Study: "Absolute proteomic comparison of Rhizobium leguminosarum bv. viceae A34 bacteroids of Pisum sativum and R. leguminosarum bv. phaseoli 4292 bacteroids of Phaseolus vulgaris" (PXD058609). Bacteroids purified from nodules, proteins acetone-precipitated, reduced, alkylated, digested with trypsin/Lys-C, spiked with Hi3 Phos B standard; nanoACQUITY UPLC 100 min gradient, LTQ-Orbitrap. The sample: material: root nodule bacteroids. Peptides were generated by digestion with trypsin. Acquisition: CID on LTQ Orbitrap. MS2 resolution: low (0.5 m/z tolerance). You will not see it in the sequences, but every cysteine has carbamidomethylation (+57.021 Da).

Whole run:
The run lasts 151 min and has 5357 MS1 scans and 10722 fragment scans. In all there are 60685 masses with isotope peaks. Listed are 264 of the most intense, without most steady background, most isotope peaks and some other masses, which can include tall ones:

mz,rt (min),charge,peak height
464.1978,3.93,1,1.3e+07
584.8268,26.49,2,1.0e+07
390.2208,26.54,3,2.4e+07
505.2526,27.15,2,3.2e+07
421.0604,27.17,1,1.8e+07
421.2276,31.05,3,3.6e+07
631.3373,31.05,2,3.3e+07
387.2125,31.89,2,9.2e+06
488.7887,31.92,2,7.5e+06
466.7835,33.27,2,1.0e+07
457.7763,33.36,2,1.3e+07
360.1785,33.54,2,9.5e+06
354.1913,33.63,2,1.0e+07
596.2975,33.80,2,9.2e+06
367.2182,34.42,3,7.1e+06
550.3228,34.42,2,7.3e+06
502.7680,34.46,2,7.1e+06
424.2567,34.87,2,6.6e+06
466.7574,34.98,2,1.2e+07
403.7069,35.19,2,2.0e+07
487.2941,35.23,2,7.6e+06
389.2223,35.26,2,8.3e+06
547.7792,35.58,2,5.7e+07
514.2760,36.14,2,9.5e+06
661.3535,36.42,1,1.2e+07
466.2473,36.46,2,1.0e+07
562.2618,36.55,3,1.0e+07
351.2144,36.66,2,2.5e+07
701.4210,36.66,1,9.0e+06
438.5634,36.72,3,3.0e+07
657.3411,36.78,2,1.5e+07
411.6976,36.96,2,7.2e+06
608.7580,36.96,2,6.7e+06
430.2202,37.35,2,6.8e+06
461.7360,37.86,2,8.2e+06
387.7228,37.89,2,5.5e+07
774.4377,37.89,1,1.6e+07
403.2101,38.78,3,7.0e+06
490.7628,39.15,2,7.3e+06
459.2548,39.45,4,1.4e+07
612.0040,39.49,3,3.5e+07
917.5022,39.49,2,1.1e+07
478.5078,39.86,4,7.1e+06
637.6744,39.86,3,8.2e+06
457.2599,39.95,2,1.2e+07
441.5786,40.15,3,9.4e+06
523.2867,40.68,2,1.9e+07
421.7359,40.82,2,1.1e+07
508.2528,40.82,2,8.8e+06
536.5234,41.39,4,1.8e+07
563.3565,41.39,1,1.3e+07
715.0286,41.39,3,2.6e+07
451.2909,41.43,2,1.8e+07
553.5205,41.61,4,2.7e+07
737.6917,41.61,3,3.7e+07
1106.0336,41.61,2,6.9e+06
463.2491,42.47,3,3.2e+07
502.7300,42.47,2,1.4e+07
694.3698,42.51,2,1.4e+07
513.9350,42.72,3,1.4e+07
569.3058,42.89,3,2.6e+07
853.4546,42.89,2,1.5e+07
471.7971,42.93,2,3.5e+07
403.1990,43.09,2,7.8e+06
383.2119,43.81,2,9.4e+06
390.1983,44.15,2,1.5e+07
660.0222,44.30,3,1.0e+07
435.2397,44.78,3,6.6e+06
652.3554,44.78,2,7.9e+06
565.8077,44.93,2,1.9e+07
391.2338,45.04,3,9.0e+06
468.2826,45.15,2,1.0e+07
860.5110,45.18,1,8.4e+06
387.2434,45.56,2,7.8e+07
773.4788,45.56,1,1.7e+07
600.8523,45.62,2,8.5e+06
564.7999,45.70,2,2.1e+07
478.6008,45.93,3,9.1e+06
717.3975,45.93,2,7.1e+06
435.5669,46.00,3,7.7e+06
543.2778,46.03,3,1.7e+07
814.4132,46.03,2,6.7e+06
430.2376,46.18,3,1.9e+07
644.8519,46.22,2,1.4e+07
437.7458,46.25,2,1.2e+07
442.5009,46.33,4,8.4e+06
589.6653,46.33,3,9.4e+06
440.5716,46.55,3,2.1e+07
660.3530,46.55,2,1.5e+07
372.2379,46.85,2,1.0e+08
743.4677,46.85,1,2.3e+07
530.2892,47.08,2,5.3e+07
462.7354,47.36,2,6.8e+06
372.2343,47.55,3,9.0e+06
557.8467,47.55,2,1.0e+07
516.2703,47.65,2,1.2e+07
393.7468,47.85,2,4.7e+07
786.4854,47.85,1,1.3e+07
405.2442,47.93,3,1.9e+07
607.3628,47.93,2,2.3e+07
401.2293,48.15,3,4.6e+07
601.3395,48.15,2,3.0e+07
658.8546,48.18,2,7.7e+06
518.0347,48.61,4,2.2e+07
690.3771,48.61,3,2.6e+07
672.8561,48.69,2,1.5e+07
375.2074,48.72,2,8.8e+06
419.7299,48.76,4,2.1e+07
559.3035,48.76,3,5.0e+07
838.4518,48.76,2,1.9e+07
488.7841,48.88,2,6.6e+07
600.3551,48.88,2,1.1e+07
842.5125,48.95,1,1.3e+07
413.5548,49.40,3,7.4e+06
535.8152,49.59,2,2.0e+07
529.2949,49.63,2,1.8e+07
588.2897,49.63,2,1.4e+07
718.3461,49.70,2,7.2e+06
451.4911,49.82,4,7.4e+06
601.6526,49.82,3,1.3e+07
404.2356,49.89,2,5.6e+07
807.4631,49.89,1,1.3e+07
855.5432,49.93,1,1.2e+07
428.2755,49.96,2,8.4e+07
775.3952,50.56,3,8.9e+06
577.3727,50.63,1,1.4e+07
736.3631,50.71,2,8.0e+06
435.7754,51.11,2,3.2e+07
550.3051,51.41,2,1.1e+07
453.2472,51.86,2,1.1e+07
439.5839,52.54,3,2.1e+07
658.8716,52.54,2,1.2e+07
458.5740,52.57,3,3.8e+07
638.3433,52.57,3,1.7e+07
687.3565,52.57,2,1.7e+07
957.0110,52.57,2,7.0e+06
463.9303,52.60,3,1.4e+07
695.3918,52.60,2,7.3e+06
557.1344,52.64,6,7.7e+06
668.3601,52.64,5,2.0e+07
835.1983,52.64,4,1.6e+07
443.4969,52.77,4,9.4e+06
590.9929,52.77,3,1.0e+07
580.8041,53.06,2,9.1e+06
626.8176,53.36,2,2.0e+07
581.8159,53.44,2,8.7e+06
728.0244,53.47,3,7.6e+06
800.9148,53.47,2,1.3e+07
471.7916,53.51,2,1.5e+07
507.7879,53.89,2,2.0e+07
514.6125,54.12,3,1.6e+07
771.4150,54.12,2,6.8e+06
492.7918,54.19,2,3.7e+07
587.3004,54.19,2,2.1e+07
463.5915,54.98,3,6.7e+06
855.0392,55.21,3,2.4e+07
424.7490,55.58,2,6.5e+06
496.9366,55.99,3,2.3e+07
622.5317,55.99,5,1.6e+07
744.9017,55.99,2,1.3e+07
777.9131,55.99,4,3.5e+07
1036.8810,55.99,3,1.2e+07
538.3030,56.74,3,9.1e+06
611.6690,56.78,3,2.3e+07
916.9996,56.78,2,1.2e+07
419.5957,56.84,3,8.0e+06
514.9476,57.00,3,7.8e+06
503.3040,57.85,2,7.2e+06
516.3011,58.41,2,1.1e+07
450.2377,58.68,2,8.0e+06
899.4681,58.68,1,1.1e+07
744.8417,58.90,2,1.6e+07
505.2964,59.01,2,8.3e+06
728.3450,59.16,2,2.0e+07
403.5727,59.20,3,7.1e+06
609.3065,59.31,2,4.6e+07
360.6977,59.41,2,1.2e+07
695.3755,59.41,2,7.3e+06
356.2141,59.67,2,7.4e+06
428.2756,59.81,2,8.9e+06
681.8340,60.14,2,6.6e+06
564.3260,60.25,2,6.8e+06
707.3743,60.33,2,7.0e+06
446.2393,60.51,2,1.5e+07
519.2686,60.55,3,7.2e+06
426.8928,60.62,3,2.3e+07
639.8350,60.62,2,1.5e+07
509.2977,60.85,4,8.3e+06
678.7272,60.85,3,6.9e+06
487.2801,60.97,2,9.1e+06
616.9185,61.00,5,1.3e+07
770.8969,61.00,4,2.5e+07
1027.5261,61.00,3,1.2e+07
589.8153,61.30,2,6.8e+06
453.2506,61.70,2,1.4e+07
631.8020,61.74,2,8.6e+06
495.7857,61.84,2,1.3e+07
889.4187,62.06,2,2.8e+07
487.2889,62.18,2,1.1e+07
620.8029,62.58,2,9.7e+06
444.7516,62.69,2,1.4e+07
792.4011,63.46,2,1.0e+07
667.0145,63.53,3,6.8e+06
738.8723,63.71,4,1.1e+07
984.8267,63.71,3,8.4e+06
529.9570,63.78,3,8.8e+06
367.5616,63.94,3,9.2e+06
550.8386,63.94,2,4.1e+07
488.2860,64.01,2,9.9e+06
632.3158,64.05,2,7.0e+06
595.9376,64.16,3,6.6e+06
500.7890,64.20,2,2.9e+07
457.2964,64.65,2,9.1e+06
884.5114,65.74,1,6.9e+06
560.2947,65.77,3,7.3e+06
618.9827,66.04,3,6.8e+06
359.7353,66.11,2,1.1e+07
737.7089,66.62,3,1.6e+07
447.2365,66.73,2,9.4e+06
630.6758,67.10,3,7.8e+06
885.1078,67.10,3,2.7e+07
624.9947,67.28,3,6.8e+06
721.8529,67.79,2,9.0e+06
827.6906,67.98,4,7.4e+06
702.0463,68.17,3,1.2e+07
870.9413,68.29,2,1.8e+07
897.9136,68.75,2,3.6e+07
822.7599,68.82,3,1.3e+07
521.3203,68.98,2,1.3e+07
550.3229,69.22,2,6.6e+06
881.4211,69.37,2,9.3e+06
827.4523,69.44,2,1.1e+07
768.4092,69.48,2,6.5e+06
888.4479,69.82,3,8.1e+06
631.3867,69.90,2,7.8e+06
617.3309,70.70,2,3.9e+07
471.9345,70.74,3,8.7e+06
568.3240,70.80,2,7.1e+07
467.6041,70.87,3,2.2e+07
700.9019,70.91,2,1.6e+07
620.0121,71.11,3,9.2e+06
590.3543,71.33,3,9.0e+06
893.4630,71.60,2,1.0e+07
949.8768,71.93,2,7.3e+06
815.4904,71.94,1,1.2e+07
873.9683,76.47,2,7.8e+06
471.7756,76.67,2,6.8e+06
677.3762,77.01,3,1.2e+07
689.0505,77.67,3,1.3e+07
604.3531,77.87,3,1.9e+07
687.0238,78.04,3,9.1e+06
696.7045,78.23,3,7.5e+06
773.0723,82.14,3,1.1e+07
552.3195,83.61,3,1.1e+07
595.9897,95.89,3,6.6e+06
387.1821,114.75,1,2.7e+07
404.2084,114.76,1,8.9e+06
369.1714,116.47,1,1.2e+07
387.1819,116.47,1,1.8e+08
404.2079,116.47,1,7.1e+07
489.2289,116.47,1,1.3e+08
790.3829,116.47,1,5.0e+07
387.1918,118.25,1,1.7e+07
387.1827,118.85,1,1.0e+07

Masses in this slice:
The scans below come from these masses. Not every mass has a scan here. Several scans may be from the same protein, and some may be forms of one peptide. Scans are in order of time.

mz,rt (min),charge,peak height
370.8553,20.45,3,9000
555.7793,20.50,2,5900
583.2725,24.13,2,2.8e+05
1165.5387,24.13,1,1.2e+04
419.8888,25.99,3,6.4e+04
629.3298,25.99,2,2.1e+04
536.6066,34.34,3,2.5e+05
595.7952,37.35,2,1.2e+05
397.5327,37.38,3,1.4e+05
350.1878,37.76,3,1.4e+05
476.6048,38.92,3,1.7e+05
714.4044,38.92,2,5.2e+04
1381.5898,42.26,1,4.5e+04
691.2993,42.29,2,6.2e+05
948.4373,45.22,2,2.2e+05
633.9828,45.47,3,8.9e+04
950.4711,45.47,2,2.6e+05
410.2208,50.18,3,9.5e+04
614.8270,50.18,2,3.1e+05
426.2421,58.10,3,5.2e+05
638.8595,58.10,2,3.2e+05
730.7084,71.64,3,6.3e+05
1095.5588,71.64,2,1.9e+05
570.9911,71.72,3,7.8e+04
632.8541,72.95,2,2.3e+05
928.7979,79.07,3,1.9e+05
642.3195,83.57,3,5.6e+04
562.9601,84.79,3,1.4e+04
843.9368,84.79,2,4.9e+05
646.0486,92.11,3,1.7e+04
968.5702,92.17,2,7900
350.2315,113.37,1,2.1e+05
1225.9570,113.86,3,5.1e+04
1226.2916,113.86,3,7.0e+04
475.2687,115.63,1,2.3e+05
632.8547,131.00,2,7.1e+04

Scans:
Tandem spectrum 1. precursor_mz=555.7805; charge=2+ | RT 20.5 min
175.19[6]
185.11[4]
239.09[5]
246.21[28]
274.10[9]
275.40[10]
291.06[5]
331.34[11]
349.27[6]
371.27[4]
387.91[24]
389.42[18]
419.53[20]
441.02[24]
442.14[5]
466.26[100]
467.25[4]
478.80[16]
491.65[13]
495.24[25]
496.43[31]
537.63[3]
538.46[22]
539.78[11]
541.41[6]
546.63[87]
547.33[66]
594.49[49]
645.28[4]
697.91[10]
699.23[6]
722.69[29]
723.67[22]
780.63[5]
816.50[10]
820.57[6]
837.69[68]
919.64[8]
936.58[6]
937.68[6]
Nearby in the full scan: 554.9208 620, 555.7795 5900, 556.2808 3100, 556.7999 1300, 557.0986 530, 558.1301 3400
Assigned peaks: [(175.19, "y1 +R"), (466.26, "y4 +PGH"), (594.49, "y5 +K"), (722.69, "y6 +Q"), (837.69, "y7 +D"), (419.53, "y7++"), (274.10, "b2 +CI"), (389.42, "b3 +D"), (645.28, "b5 +QK"), (936.58, "b8 +PGH"), (820.57, "y7-NH3"), (371.27, "b3-H2O"), (919.64, "b8-NH3"), (246.21, "a2"), (546.63, "p-H2O++"), (467.25, "y4 isotope")]
Best candidate: CIDQKPGHR
Confidence: fairly confident
Alternative assignments: n/a
Source protein: NADP-dependent malic enzyme (ELH90_00180, A0A7M3DNK1)

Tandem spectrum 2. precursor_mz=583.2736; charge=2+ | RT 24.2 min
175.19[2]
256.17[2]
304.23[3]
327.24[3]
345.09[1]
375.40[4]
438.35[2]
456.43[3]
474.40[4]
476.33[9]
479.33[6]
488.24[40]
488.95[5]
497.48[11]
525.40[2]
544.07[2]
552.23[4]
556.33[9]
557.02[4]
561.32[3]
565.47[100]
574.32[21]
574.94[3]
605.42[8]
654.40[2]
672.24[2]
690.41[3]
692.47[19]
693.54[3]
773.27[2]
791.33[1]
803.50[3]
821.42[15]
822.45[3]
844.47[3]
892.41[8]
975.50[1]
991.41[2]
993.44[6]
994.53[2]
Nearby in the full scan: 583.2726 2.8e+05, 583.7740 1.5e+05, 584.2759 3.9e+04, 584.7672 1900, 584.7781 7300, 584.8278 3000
Assigned peaks: [(175.19, "y1 +R"), (304.23, "y2 +E"), (375.40, "y3 +A"), (476.33, "y4 +T"), (605.42, "y5 +E"), (692.47, "y6 +S"), (821.42, "y7 +E"), (892.41, "y8 +A"), (993.44, "y9 +T"), (497.48, "y9++"), (474.40, "b5"), (561.32, "b6 +S"), (690.41, "b7 +E"), (791.33, "b8 +T"), (991.41, "b10 +AE"), (803.50, "y7-H2O"), (975.50, "y9-H2O"), (488.24, "y9-H2O++"), (256.17, "b3-H2O"), (327.24, "b4-H2O"), (456.43, "b5-H2O"), (672.24, "b7-H2O"), (844.47, "b9-H2O"), (574.32, "p-H2O++"), (693.54, "y6 isotope"), (822.45, "y7 isotope"), (994.53, "y9 isotope")]
Best candidate: ATTAESETAER
Confidence: confident
Alternative assignments: n/a
Source protein: FMN reductase (A4U53_29995, A0A179BF78)

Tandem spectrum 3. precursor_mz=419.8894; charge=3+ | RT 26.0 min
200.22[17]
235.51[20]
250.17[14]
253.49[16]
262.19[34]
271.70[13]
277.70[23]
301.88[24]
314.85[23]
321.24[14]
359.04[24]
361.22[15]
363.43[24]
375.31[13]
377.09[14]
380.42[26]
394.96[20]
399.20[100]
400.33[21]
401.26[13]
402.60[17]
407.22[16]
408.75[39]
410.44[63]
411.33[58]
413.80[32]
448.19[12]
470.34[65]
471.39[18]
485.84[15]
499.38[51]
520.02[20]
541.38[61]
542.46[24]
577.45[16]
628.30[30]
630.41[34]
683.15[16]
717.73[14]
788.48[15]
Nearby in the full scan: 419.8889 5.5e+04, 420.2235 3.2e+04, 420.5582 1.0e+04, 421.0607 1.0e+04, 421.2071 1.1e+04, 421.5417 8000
Assigned peaks: [(262.19, "y2 +SR"), (399.20, "y3 +H"), (200.22, "y3++"), (470.34, "y4 +A"), (541.38, "y5 +A"), (628.30, "y6 +S"), (314.85, "y6++"), (380.42, "y7++ +M"), (499.38, "b4"), (250.17, "b4++"), (630.41, "b5 +M"), (788.48, "b7 +SA"), (394.96, "b7++"), (485.84, "y9-H2O++"), (400.33, "y3 isotope")]
Best candidate: IRTQMSAAHSR
Confidence: confident
Alternative assignments: n/a
Source protein: Glycine C-acetyltransferase (A4A59_015745, A0ACD5EZQ7)

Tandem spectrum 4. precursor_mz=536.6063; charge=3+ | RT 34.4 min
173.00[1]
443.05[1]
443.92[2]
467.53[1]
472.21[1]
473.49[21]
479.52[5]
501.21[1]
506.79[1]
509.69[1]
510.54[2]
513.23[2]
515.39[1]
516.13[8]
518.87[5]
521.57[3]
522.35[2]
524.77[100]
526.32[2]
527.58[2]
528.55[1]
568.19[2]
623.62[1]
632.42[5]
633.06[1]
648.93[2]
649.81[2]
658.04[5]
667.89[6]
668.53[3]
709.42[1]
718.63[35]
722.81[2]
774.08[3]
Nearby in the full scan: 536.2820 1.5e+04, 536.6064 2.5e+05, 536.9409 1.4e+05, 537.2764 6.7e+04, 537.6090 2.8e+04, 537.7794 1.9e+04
Assigned peaks: [(524.77, "y8++"), (568.19, "y9++ +S"), (632.42, "y10++ +E"), (718.63, "y12++ +TA"), (479.52, "y12+++"), (513.23, "y13+++ +T"), (516.13, "y8-NH3++"), (473.49, "y12-H2O+++")]
Best candidate: ATTAESETAERWKK
Confidence: leaning
Alternative assignments: n/a
Source protein: FMN reductase (A4U53_29995, A0A179BF78), if the peptide is right

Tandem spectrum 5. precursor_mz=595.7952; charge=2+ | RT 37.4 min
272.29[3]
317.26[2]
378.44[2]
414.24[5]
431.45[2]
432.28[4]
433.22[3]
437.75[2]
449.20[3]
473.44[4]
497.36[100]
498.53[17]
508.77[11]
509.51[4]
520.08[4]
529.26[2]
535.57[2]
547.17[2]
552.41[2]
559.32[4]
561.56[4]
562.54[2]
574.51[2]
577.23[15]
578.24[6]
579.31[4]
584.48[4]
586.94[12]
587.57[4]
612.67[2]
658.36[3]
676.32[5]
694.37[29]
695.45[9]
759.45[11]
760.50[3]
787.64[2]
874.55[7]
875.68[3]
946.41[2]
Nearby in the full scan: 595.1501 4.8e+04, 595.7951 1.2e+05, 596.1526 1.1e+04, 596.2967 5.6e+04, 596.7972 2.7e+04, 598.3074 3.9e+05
Assigned peaks: [(272.29, "y2 +PR"), (497.36, "y4 +PK"), (759.45, "y6 +FD"), (874.55, "y7 +D"), (473.44, "y8++ +A"), (552.41, "y10++ +SA"), (317.26, "b4"), (432.28, "b5 +D"), (579.31, "b6 +F"), (694.37, "b7 +D"), (414.24, "b5-H2O"), (676.32, "b7-H2O"), (508.77, "y9++ or b10++"), (586.94, "p-H2O++"), (498.53, "y4 isotope"), (695.45, "b7 isotope"), (760.50, "y6 isotope"), (875.68, "y7 isotope")]
Best candidate: SSAADFDPKPR
Confidence: confident
Alternative assignments: n/a
Source protein: 4-hydroxy-3-methylbut-2-en-1-yl diphosphate synthase (flavodoxin) (ispG, A0A8I2KIS0)

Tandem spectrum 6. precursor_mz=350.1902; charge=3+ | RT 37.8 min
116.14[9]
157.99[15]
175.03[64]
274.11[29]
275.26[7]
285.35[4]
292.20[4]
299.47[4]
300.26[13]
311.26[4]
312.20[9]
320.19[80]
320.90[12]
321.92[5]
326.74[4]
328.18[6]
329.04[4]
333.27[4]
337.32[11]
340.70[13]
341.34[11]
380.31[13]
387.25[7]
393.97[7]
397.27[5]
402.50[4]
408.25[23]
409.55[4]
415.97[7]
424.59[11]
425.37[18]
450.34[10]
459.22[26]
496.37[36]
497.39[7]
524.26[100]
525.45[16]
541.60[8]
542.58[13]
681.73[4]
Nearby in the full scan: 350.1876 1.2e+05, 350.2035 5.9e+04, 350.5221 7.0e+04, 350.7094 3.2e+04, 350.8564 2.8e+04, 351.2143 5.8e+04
Assigned peaks: none made
Best candidate: no reliable match

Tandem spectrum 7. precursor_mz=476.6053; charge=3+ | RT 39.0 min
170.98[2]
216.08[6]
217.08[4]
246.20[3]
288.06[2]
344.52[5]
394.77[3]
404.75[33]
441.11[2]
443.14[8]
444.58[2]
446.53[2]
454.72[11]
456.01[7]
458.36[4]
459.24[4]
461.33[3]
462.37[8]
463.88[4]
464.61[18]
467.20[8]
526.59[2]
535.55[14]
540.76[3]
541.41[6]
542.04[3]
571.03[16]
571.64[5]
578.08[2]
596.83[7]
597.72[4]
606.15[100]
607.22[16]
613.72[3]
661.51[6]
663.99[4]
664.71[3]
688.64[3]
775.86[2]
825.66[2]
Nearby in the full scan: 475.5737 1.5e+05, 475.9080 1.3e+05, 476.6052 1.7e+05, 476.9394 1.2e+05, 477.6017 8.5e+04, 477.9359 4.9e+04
Assigned peaks: [(535.55, "y9++"), (606.15, "y11++ +AA"), (404.75, "y11+++"), (663.99, "y12++ +D"), (463.88, "b9++"), (462.37, "y8-H2O++"), (454.72, "b9-H2O++"), (571.03, "y10++ or b11++")]
Best candidate: TDAAKPRGELTLR
Confidence: confident
Alternative assignments: n/a
Source protein: Acyl-CoA thioesterase YciA (GGI64_000001, A0A7Z0DT89)

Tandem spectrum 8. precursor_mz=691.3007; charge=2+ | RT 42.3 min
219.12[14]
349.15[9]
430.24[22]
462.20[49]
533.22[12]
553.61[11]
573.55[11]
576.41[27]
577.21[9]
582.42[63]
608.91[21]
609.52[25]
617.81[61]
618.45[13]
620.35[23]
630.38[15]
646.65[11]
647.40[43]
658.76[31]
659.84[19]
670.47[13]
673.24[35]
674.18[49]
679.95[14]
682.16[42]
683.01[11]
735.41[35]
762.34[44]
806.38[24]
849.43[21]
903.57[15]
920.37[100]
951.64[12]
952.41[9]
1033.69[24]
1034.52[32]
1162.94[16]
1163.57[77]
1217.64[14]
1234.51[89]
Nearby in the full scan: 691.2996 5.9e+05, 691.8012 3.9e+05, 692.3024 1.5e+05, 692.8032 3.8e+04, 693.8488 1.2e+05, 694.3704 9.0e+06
Assigned peaks: [(219.12, "y2 +AE"), (462.20, "y4 +NE"), (533.22, "y5 +A"), (620.35, "y6 +S"), (735.41, "y7 +D"), (806.38, "y8 +A"), (920.37, "y9 +N"), (1033.69, "y10 +L"), (349.15, "b3 +YGQ"), (576.41, "b5 +LN"), (647.40, "b6 +A"), (762.34, "b7 +D"), (849.43, "b8 +S"), (1034.52, "b10 +AN"), (1163.57, "b11 +E"), (1234.51, "b12 +A"), (630.38, "b6-NH3"), (1217.64, "b12-NH3"), (682.16, "p-H2O++"), (577.21, "b5 isotope")]
Best candidate: YGQLNADSANEAE
Confidence: confident
Alternative assignments: n/a
Source protein: Bacterioferritin (bfr, A0ABD7PXG8)

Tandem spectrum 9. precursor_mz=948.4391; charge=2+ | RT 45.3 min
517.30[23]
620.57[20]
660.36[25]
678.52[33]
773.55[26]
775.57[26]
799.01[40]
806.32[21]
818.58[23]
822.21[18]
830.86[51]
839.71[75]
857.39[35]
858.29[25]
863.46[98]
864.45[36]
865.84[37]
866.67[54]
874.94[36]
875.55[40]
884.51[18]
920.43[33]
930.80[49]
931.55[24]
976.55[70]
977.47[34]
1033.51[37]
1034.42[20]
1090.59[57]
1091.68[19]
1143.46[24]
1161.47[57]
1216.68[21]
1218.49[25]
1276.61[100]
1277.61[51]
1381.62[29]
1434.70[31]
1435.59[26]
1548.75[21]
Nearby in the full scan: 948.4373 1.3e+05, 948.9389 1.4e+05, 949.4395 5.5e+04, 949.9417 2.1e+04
Compared with scan 8, this peptide measures about 514.28 Da heavier. Shared peaks include that scan's y8, y9 and y10. Shifted by that mass: scan 8's b3 to 863.46 (b8 here), b5 to 1090.59 (b10 here), b7 to 1276.61 (b12 here), b10 to 1548.75 (b15 here).
Assigned peaks: [(806.32, "y8"), (920.43, "y9 +N"), (1033.51, "y10 +L"), (1161.47, "y11 +Q"), (1218.49, "y12 +G"), (1381.62, "y13 +Y"), (799.01, "y15++ +SK"), (678.52, "b6"), (863.46, "b8 +GQ"), (976.55, "b9 +L"), (1090.59, "b10 +N"), (1276.61, "b12 +AD"), (1434.70, "b14 +SA"), (1548.75, "b15 +N"), (874.94, "b17++ +EA"), (660.36, "b6-H2O"), (1143.46, "y11-H2O or b11-H2O"), (864.45, "b8 isotope"), (977.47, "b9 isotope"), (1034.42, "y10 isotope"), (1091.68, "b10 isotope"), (1277.61, "b12 isotope"), (1435.59, "b14 isotope")]
Best candidate: IGESKYGQLNADSANEAE
Confidence: confident
Alternative assignments: n/a
Source protein: Bacterioferritin (bfr, A0ABD7PXG8)

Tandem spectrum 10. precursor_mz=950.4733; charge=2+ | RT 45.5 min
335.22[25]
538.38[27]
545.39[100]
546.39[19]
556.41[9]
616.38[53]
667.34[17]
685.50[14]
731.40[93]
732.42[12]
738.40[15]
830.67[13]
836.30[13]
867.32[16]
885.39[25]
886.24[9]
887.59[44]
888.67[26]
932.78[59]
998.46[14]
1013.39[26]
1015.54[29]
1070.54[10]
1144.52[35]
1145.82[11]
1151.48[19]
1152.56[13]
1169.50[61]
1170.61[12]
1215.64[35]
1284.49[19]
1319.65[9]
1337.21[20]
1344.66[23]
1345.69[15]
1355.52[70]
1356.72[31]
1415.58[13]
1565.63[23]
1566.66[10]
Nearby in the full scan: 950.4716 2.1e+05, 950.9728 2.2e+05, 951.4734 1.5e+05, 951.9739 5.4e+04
Assigned peaks: [(335.22, "y3 +STK"), (545.39, "y5 +PI"), (616.38, "y6 +A"), (731.40, "y7 +D"), (887.59, "y9 +GV"), (1015.54, "y10 +Q"), (1144.52, "y11 +E"), (1215.64, "y12 +A"), (1344.66, "y13 +E"), (1415.58, "y14 +A"), (836.30, "y16++ +QQ"), (556.41, "b5"), (685.50, "b6 +E"), (885.39, "b8 +AE"), (1013.39, "b9 +Q"), (1070.54, "b10 +G"), (1169.50, "b11 +V"), (1284.49, "b12 +D"), (1355.52, "b13 +A"), (1565.63, "b15 +PI"), (998.46, "y10-NH3"), (538.38, "b5-H2O"), (667.34, "b6-H2O"), (738.40, "b7-H2O"), (867.32, "b8-H2O"), (1151.48, "b11-H2O"), (546.39, "y5 isotope"), (732.42, "y7 isotope"), (886.24, "b8 isotope"), (888.67, "y9 isotope"), (1170.61, "b11 isotope"), (1345.69, "y13 isotope"), (1566.66, "b15 isotope")]
Best candidate: EVQQAEAEQGVDAPISTK
Confidence: confident
Alternative assignments: n/a
Source protein: ABC transporter substrate-binding protein (ELI19_08275, A0ABD7PR43)

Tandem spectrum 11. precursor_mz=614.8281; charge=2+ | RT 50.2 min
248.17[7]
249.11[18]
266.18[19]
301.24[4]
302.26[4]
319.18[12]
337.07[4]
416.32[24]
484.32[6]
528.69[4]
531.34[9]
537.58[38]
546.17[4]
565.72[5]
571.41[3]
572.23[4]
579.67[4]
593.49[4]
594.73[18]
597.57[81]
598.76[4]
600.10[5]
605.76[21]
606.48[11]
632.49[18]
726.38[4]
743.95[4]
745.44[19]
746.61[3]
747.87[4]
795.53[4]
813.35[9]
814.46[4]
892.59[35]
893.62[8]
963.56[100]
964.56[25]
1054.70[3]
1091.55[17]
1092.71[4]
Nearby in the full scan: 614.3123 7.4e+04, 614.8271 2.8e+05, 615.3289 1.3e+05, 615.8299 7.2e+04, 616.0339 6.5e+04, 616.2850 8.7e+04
Assigned peaks: [(416.32, "y4"), (531.34, "y5 +D"), (632.49, "y6 +T"), (745.44, "y7 +L"), (892.59, "y8 +F"), (963.56, "y9 +A"), (1091.55, "y10 +Q"), (266.18, "b2 +HQ"), (337.07, "b3 +A"), (484.32, "b4 +F"), (597.57, "b5 +L"), (813.35, "b7 +TD"), (1054.70, "b10 +AVA"), (537.58, "y10-H2O++"), (248.17, "b2-H2O"), (249.11, "b2-NH3"), (319.18, "b3-H2O"), (795.53, "b7-H2O"), (605.76, "p-H2O++"), (598.76, "b5 isotope"), (746.61, "y7 isotope"), (814.46, "b7 isotope"), (893.62, "y8 isotope"), (964.56, "y9 isotope"), (1092.71, "y10 isotope")]
Best candidate: HQAFLTDAVAR
Confidence: confident
Alternative assignments: n/a
Source protein: Pyridoxine 5'-phosphate synthase (pdxJ, A0A2K9Z588)

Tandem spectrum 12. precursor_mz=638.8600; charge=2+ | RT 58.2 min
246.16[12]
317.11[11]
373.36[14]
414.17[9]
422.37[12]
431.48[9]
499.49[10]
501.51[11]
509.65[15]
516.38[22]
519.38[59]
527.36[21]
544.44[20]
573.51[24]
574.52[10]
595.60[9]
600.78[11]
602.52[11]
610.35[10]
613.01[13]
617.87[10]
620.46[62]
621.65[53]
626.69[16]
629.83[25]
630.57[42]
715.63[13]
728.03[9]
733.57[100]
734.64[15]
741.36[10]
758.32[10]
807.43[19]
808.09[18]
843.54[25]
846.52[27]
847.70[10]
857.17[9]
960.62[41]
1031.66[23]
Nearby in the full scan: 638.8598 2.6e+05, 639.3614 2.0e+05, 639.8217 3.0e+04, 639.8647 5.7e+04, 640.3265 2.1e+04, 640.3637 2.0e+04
Assigned peaks: [(422.37, "y3 +FKK"), (519.38, "y4 +P"), (620.46, "y5 +T"), (733.57, "y6 +I"), (846.52, "y7 +I"), (960.62, "y8 +N"), (1031.66, "y9 +A"), (573.51, "y10++ +N"), (246.16, "b2 +MN"), (317.11, "b3 +A"), (544.44, "b5 +NI"), (758.32, "b7 +IT"), (414.17, "b4-NH3"), (527.36, "b5-NH3"), (741.36, "b7-NH3"), (516.38, "y9++ or a5"), (629.83, "p-H2O++"), (734.64, "y6 isotope"), (847.70, "y7 isotope")]
Best candidate: MNANIITPFKK
Confidence: confident
Alternative assignments: n/a
Source protein: ABC transporter substrate-binding protein (ELI19_08275, A0ABD7PR43)

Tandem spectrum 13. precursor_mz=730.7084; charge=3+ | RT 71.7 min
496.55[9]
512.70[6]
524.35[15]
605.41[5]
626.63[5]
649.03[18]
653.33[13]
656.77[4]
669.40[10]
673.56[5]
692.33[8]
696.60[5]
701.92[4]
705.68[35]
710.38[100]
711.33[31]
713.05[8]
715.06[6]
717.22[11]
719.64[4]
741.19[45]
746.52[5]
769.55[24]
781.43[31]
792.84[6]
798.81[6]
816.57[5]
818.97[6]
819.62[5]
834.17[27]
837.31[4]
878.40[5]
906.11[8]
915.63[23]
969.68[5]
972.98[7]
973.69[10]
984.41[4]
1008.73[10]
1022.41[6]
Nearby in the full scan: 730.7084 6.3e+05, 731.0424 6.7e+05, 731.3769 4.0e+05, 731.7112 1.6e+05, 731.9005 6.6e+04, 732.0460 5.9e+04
Assigned peaks: [(524.35, "y4"), (653.33, "y5 +E"), (710.38, "y6 +G"), (781.43, "y7 +A"), (605.41, "y11++"), (649.03, "b12++"), (705.68, "b13++ +L"), (741.19, "b14++ +A"), (834.17, "b16++ +GE"), (915.63, "b17++ +Y"), (972.98, "b18++ +D"), (1008.73, "b19++ +A"), (769.55, "b7 or b15++"), (711.33, "y6 isotope")]
Best candidate: IGQNVKEVLEADLAGEYDAR
Confidence: confident
Alternative assignments: n/a
Source protein: Bacterioferritin (bfr, A0ABD7PXG8)

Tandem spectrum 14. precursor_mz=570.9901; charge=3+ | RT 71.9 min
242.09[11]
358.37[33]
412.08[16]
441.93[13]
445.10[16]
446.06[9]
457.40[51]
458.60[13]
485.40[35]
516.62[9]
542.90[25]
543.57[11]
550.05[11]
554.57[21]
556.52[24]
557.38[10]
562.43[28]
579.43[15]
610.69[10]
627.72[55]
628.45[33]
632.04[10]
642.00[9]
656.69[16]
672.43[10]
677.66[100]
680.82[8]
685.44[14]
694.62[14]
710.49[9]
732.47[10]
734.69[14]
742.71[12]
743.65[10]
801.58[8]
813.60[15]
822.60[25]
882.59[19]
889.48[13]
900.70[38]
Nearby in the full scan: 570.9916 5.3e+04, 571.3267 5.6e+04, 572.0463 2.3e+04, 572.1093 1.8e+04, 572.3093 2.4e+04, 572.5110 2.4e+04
Assigned peaks: [(358.37, "y3 +NPK"), (457.40, "y4 +V"), (556.52, "y5 +V"), (889.48, "y8 +FDA"), (822.60, "b8"), (412.08, "b8++"), (485.40, "b9++ +F"), (542.90, "b10++ +D"), (677.66, "b13++ +AVV"), (734.69, "b14++ +N"), (627.72, "b12++ or y6"), (458.60, "y4 isotope"), (557.38, "y5 isotope")]
Best candidate: IGRPVAEVFDAVVNPK
Confidence: fairly confident
Alternative assignments: n/a
Source protein: ATPase (GUK36_25570, A0A6P0DNM4)

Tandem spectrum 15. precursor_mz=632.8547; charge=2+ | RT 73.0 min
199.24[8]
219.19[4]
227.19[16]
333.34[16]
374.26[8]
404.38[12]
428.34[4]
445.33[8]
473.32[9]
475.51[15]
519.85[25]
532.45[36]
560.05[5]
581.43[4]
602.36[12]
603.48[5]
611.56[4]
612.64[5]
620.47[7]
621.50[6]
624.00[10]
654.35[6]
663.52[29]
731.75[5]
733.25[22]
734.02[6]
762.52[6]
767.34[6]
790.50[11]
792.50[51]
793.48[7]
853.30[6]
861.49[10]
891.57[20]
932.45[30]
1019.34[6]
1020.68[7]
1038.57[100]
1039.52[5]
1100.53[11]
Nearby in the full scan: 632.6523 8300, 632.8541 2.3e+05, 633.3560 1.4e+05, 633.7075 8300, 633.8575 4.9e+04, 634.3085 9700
Assigned peaks: [(333.34, "y3 +SVK"), (404.38, "y4 +A"), (475.51, "y5 +A"), (532.45, "y6 +G"), (663.52, "y7 +M"), (792.50, "y8 +E"), (891.57, "y9 +V"), (1038.57, "y10 +F"), (519.85, "y10++"), (227.19, "b2 +LI"), (374.26, "b3 +F"), (473.32, "b4 +V"), (602.36, "b5 +E"), (733.25, "b6 +M"), (790.50, "b7 +G"), (861.49, "b8 +A"), (932.45, "b9 +A"), (1020.68, "y10-H2O"), (1100.53, "b11-H2O"), (199.24, "a2"), (445.33, "a4"), (762.52, "a7"), (624.00, "p-H2O++"), (603.48, "b5 isotope"), (793.48, "y8 isotope"), (1039.52, "y10 isotope")]
Best candidate: LIFVEMGAASVK
Confidence: confident
Alternative assignments: n/a
Source protein: FMN reductase (A4U53_29995, A0A179BF78)

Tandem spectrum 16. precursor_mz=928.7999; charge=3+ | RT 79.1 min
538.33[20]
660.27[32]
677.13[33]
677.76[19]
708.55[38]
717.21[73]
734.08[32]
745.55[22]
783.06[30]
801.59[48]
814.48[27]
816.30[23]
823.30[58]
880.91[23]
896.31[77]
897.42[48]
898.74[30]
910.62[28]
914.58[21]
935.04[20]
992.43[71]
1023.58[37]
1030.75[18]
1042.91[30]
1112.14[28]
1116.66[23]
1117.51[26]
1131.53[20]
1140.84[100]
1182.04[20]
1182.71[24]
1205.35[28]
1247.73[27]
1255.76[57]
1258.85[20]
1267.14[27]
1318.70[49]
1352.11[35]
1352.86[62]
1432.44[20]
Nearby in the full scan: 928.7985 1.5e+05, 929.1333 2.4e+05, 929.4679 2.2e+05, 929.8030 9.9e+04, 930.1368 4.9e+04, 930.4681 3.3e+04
Assigned peaks: [(801.59, "y7"), (914.58, "y8 +I"), (1140.84, "y10 +PE"), (1255.76, "y11 +D"), (1352.86, "y12 +P"), (677.13, "y12++"), (734.08, "y13++ +N"), (898.74, "b8"), (1116.66, "b10 +FA"), (1247.73, "b11 +M"), (1318.70, "b12 +A"), (660.27, "b12++"), (717.21, "b13++ +N"), (823.30, "b15++ +PD")]
Best candidate: SMAERPIIFAMANPDPEITPEEVAR
Confidence: fairly confident
Alternative assignments: n/a
Source protein: NADP-dependent malic enzyme (ELH90_00180, A0A7M3DNK1)

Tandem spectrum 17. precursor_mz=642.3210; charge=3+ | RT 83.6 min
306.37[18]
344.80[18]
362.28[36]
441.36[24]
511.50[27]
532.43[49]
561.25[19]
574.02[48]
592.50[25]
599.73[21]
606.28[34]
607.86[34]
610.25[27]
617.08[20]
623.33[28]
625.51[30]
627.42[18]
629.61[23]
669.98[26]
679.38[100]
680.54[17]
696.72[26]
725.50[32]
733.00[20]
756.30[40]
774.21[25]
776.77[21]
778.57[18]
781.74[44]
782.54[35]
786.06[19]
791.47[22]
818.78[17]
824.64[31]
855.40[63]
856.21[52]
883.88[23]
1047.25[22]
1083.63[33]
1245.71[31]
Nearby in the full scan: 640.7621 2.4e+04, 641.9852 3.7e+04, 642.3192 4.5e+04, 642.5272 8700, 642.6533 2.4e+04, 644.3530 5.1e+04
Assigned peaks: [(362.28, "y3 +SQK"), (532.43, "y5 +GL"), (679.38, "y6 +F"), (778.57, "y7 +V"), (561.25, "y11++"), (625.51, "y12++ +E"), (855.40, "y16++"), (574.02, "b11++"), (1245.71, "b12 +V"), (623.33, "b12++"), (696.72, "b13++ +F"), (725.50, "b14++ +G"), (781.74, "b15++ +L"), (680.54, "y6 isotope")]
Best candidate: TLEEAMEGADVVFGLSQK via the M+1 peak
Confidence: fairly confident
Alternative assignments: n/a
Source protein: NADP-dependent malic enzyme (ELH90_00180, A0A7M3DNK1)

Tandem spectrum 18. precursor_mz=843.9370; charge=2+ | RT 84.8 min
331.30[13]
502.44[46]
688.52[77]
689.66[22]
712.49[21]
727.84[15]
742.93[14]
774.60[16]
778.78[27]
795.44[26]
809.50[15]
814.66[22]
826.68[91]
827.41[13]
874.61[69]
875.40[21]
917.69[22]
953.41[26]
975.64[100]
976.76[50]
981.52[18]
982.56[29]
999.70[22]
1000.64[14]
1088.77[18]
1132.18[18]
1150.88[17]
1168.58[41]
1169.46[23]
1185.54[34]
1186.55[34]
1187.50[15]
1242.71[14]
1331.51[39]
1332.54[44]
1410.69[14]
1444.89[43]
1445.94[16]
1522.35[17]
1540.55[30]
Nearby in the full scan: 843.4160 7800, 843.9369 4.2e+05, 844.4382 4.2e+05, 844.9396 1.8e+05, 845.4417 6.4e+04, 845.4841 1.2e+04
Assigned peaks: [(331.30, "y3 +ALK"), (502.44, "y5 +GN"), (688.52, "y6 +W"), (874.61, "y7 +W"), (975.64, "y8 +T"), (1088.77, "y9 +L"), (1444.89, "y12 +LDQ"), (712.49, "b6"), (999.70, "b8 +TW"), (1185.54, "b9 +W"), (1242.71, "b10 +G"), (795.44, "b7-H2O"), (981.52, "b8-H2O"), (982.56, "b8-NH3"), (1410.69, "b12-NH3"), (689.66, "y6 isotope"), (976.76, "y8 isotope"), (1000.64, "b8 isotope"), (1445.94, "y12 isotope")]
Best candidate: NQLDQLTWWGNALK
Confidence: confident
Alternative assignments: n/a
Source protein: FMN reductase (A4U53_29995, A0A179BF78)

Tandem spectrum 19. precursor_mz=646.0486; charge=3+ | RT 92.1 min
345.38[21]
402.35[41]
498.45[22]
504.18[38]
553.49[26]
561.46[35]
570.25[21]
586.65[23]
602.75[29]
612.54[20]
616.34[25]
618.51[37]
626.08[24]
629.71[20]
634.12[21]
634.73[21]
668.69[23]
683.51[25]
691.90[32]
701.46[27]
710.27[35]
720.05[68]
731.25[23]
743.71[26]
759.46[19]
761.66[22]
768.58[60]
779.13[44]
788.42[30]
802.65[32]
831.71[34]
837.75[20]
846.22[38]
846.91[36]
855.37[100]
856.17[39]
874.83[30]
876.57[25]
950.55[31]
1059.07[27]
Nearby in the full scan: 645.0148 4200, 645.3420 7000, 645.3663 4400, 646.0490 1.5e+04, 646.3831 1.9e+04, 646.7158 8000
Assigned peaks: [(345.38, "y3 +VAR"), (402.35, "y4 +G"), (618.51, "y6 +ES"), (802.65, "y8 +AI"), (586.65, "y12++"), (720.05, "y15++ +PVA"), (498.45, "b5"), (846.22, "b18++")]
Best candidate: LISAIPVAVAQAAIESGVAR
Confidence: fairly confident
Alternative assignments: n/a
Source protein: NADP-dependent malic enzyme (ELH90_00180, A0A7M3DNK1)

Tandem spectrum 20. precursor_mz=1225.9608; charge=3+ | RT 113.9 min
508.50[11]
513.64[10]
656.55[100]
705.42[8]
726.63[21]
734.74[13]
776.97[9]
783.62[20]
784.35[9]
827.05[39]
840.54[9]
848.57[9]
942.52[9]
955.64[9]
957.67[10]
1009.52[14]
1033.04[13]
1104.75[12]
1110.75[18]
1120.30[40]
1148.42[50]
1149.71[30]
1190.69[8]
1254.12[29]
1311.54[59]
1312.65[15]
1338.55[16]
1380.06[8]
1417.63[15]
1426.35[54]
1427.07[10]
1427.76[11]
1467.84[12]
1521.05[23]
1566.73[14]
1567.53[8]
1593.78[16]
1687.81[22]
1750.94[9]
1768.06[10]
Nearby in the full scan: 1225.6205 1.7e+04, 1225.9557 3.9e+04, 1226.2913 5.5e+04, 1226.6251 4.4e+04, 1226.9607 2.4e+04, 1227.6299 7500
Assigned peaks: [(1148.42, "y9"), (1311.54, "y10 +Y"), (656.55, "y10++"), (1426.35, "y11 +D"), (827.05, "y13++ +LL"), (1104.75, "y18++"), (1110.75, "b10"), (1467.84, "b13 +DIE"), (734.74, "b13++"), (1566.73, "b14 +V"), (784.35, "b14++"), (848.57, "b15++ +E"), (1593.78, "b27++"), (1750.94, "b30++ +GEQ")]
Best candidate: WIAAIAAERQDIEVEVLDLLDYPMHFFGEQR via the M+1 peak
Confidence: fairly confident
Alternative assignments: n/a
Source protein: FMN reductase (A4U53_29995, A0A179BF78)

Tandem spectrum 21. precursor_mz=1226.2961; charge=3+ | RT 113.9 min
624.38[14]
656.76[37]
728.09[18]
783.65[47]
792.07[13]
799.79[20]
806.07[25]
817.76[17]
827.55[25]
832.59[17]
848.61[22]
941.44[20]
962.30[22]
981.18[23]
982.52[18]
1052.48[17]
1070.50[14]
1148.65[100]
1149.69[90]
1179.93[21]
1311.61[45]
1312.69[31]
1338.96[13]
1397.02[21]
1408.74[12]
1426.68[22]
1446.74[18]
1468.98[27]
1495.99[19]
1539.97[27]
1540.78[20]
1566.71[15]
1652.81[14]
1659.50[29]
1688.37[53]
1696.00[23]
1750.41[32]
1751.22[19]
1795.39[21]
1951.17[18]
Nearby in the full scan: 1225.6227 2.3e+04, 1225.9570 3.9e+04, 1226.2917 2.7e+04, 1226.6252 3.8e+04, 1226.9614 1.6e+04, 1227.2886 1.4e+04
Assigned peaks: [(783.65, "y6"), (1148.65, "y9 +PMH"), (1311.61, "y10 +Y"), (656.76, "y10++"), (1426.68, "y11 +D"), (1539.97, "y12 +L"), (1652.81, "y13 +L"), (941.44, "y15++ +LD"), (817.76, "y20+++"), (1688.37, "y29++"), (982.52, "b9"), (1338.96, "b12 +QDI"), (1566.71, "b14 +EV"), (1696.00, "b15 +E"), (848.61, "b15++"), (1446.74, "b25++"), (1408.74, "y11-H2O"), (1149.69, "y9 isotope"), (1312.69, "y10 isotope"), (1540.78, "y12 isotope")]
Best candidate: WIAAIAAERQDIEVEVLDLLDYPMHFFGEQR via the M+2 peak
Confidence: fairly confident
Alternative assignments: n/a
Source protein: FMN reductase (A4U53_29995, A0A179BF78)

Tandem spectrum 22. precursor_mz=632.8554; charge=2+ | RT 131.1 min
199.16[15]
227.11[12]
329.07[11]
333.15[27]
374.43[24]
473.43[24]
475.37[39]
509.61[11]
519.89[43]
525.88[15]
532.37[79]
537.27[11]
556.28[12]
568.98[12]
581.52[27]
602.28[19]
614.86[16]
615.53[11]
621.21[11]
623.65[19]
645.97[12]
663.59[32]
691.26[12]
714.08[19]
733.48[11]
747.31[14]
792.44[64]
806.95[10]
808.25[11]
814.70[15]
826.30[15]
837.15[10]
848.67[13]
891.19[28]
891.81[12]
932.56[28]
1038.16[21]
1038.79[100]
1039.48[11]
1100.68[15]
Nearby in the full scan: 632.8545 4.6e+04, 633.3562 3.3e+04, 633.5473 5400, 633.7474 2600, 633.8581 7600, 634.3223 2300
Same precursor as scan 15, but 58 min later. Shared peaks include that scan's b9, y3, y5, y6, y7, y8, y10 and y10++.
Assigned peaks: [(333.15, "y3 +SVK"), (475.37, "y5 +AA"), (532.37, "y6 +G"), (663.59, "y7 +M"), (792.44, "y8 +E"), (1038.79, "y10 +FV"), (519.89, "y10++"), (227.11, "b2 +LI"), (374.43, "b3 +F"), (473.43, "b4 +V"), (602.28, "b5 +E"), (733.48, "b6 +M"), (932.56, "b9 +GAA"), (1100.68, "b11-H2O"), (199.16, "a2")]
Best candidate: LIFVEMGAASVK
Confidence: confident
Alternative assignments: n/a
Source protein: FMN reductase (A4U53_29995, A0A179BF78)

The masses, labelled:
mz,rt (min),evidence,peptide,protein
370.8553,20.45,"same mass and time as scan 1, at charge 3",CIDQKPGHR,NADP-dependent malic enzyme (A0A7M3DNK1)
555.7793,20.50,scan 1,CIDQKPGHR,NADP-dependent malic enzyme (A0A7M3DNK1)
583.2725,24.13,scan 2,ATTAESETAER,FMN reductase (A0A179BF78)
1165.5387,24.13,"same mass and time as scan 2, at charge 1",ATTAESETAER,FMN reductase (A0A179BF78)
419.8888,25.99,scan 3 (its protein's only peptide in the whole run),IRTQMSAAHSR,Glycine C-acetyltransferase (A0ACD5EZQ7) (rests on one peptide)
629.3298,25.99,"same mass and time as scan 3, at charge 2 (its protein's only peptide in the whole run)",IRTQMSAAHSR,Glycine C-acetyltransferase (A0ACD5EZQ7) (rests on one peptide)
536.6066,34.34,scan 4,ATTAESETAERWKK (uncertain),"FMN reductase (A0A179BF78), if the peptide is right"
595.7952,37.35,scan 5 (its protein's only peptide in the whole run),SSAADFDPKPR,ispG (rests on one peptide)
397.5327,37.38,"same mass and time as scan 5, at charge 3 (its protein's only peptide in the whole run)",SSAADFDPKPR,ispG (rests on one peptide)
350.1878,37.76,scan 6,unknown,-
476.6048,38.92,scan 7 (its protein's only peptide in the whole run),TDAAKPRGELTLR,Acyl-CoA thioesterase YciA (A0A7Z0DT89) (rests on one peptide)
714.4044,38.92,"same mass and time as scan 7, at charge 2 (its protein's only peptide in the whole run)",TDAAKPRGELTLR,Acyl-CoA thioesterase YciA (A0A7Z0DT89) (rests on one peptide)
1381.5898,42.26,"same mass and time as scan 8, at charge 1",YGQLNADSANEAE,bfr
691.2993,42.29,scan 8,YGQLNADSANEAE,bfr
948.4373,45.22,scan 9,IGESKYGQLNADSANEAE,bfr
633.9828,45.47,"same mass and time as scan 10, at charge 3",EVQQAEAEQGVDAPISTK,ABC transporter substrate-binding protein (A0ABD7PR43)
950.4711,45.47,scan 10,EVQQAEAEQGVDAPISTK,ABC transporter substrate-binding protein (A0ABD7PR43)
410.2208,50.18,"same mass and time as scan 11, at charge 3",HQAFLTDAVAR,pdxJ
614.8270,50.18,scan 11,HQAFLTDAVAR,pdxJ
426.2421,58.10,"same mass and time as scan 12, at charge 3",MNANIITPFKK,ABC transporter substrate-binding protein (A0ABD7PR43)
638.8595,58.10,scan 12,MNANIITPFKK,ABC transporter substrate-binding protein (A0ABD7PR43)
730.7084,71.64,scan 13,IGQNVKEVLEADLAGEYDAR,bfr
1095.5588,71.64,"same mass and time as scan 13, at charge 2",IGQNVKEVLEADLAGEYDAR,bfr
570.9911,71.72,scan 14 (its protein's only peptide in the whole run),IGRPVAEVFDAVVNPK,ATPase (A0A6P0DNM4) (rests on one peptide)
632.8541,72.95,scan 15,LIFVEMGAASVK,FMN reductase (A0A179BF78)
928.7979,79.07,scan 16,SMAERPIIFAMANPDPEITPEEVAR,NADP-dependent malic enzyme (A0A7M3DNK1)
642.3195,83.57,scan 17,TLEEAMEGADVVFGLSQK via the M+1 peak,NADP-dependent malic enzyme (A0A7M3DNK1)
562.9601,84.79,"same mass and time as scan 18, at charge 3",NQLDQLTWWGNALK,FMN reductase (A0A179BF78)
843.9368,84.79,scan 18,NQLDQLTWWGNALK,FMN reductase (A0A179BF78)
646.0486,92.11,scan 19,LISAIPVAVAQAAIESGVAR,NADP-dependent malic enzyme (A0A7M3DNK1)
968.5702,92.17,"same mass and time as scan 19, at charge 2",LISAIPVAVAQAAIESGVAR,NADP-dependent malic enzyme (A0A7M3DNK1)
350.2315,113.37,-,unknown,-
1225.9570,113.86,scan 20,WIAAIAAERQDIEVEVLDLLDYPMHFFGEQR via the M+1 peak,FMN reductase (A0A179BF78)
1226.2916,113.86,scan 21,WIAAIAAERQDIEVEVLDLLDYPMHFFGEQR via the M+2 peak,FMN reductase (A0A179BF78)
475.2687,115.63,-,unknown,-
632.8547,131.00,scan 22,LIFVEMGAASVK,FMN reductase (A0A179BF78)

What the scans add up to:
- Scans 1, 16, 17 and 19: 4 peptides of NADP-dependent malic enzyme (ELH90_00180, A0A7M3DNK1). These scans cover residues 258-275, 285-309, 397-416 and 578-586 of its 761 residues.
- Scans 2, 15, 18, 20, 21 and 22: 4 peptides of FMN reductase (A4U53_29995, A0A179BF78). These scans cover residues 25-66, 125-136 and 168-181 of its 190 residues. Scan 4 may belong here too.
- Scans 8, 9 and 13: 3 peptides of Bacterioferritin (bfr, A0ABD7PXG8). These scans cover residues 79-98 and 144-161 of its 161 residues.
- Scans 10 and 12: 2 peptides of ABC transporter substrate-binding protein (ELI19_08275, A0ABD7PR43). These scans cover residues 43-53 and 283-300 of its 346 residues.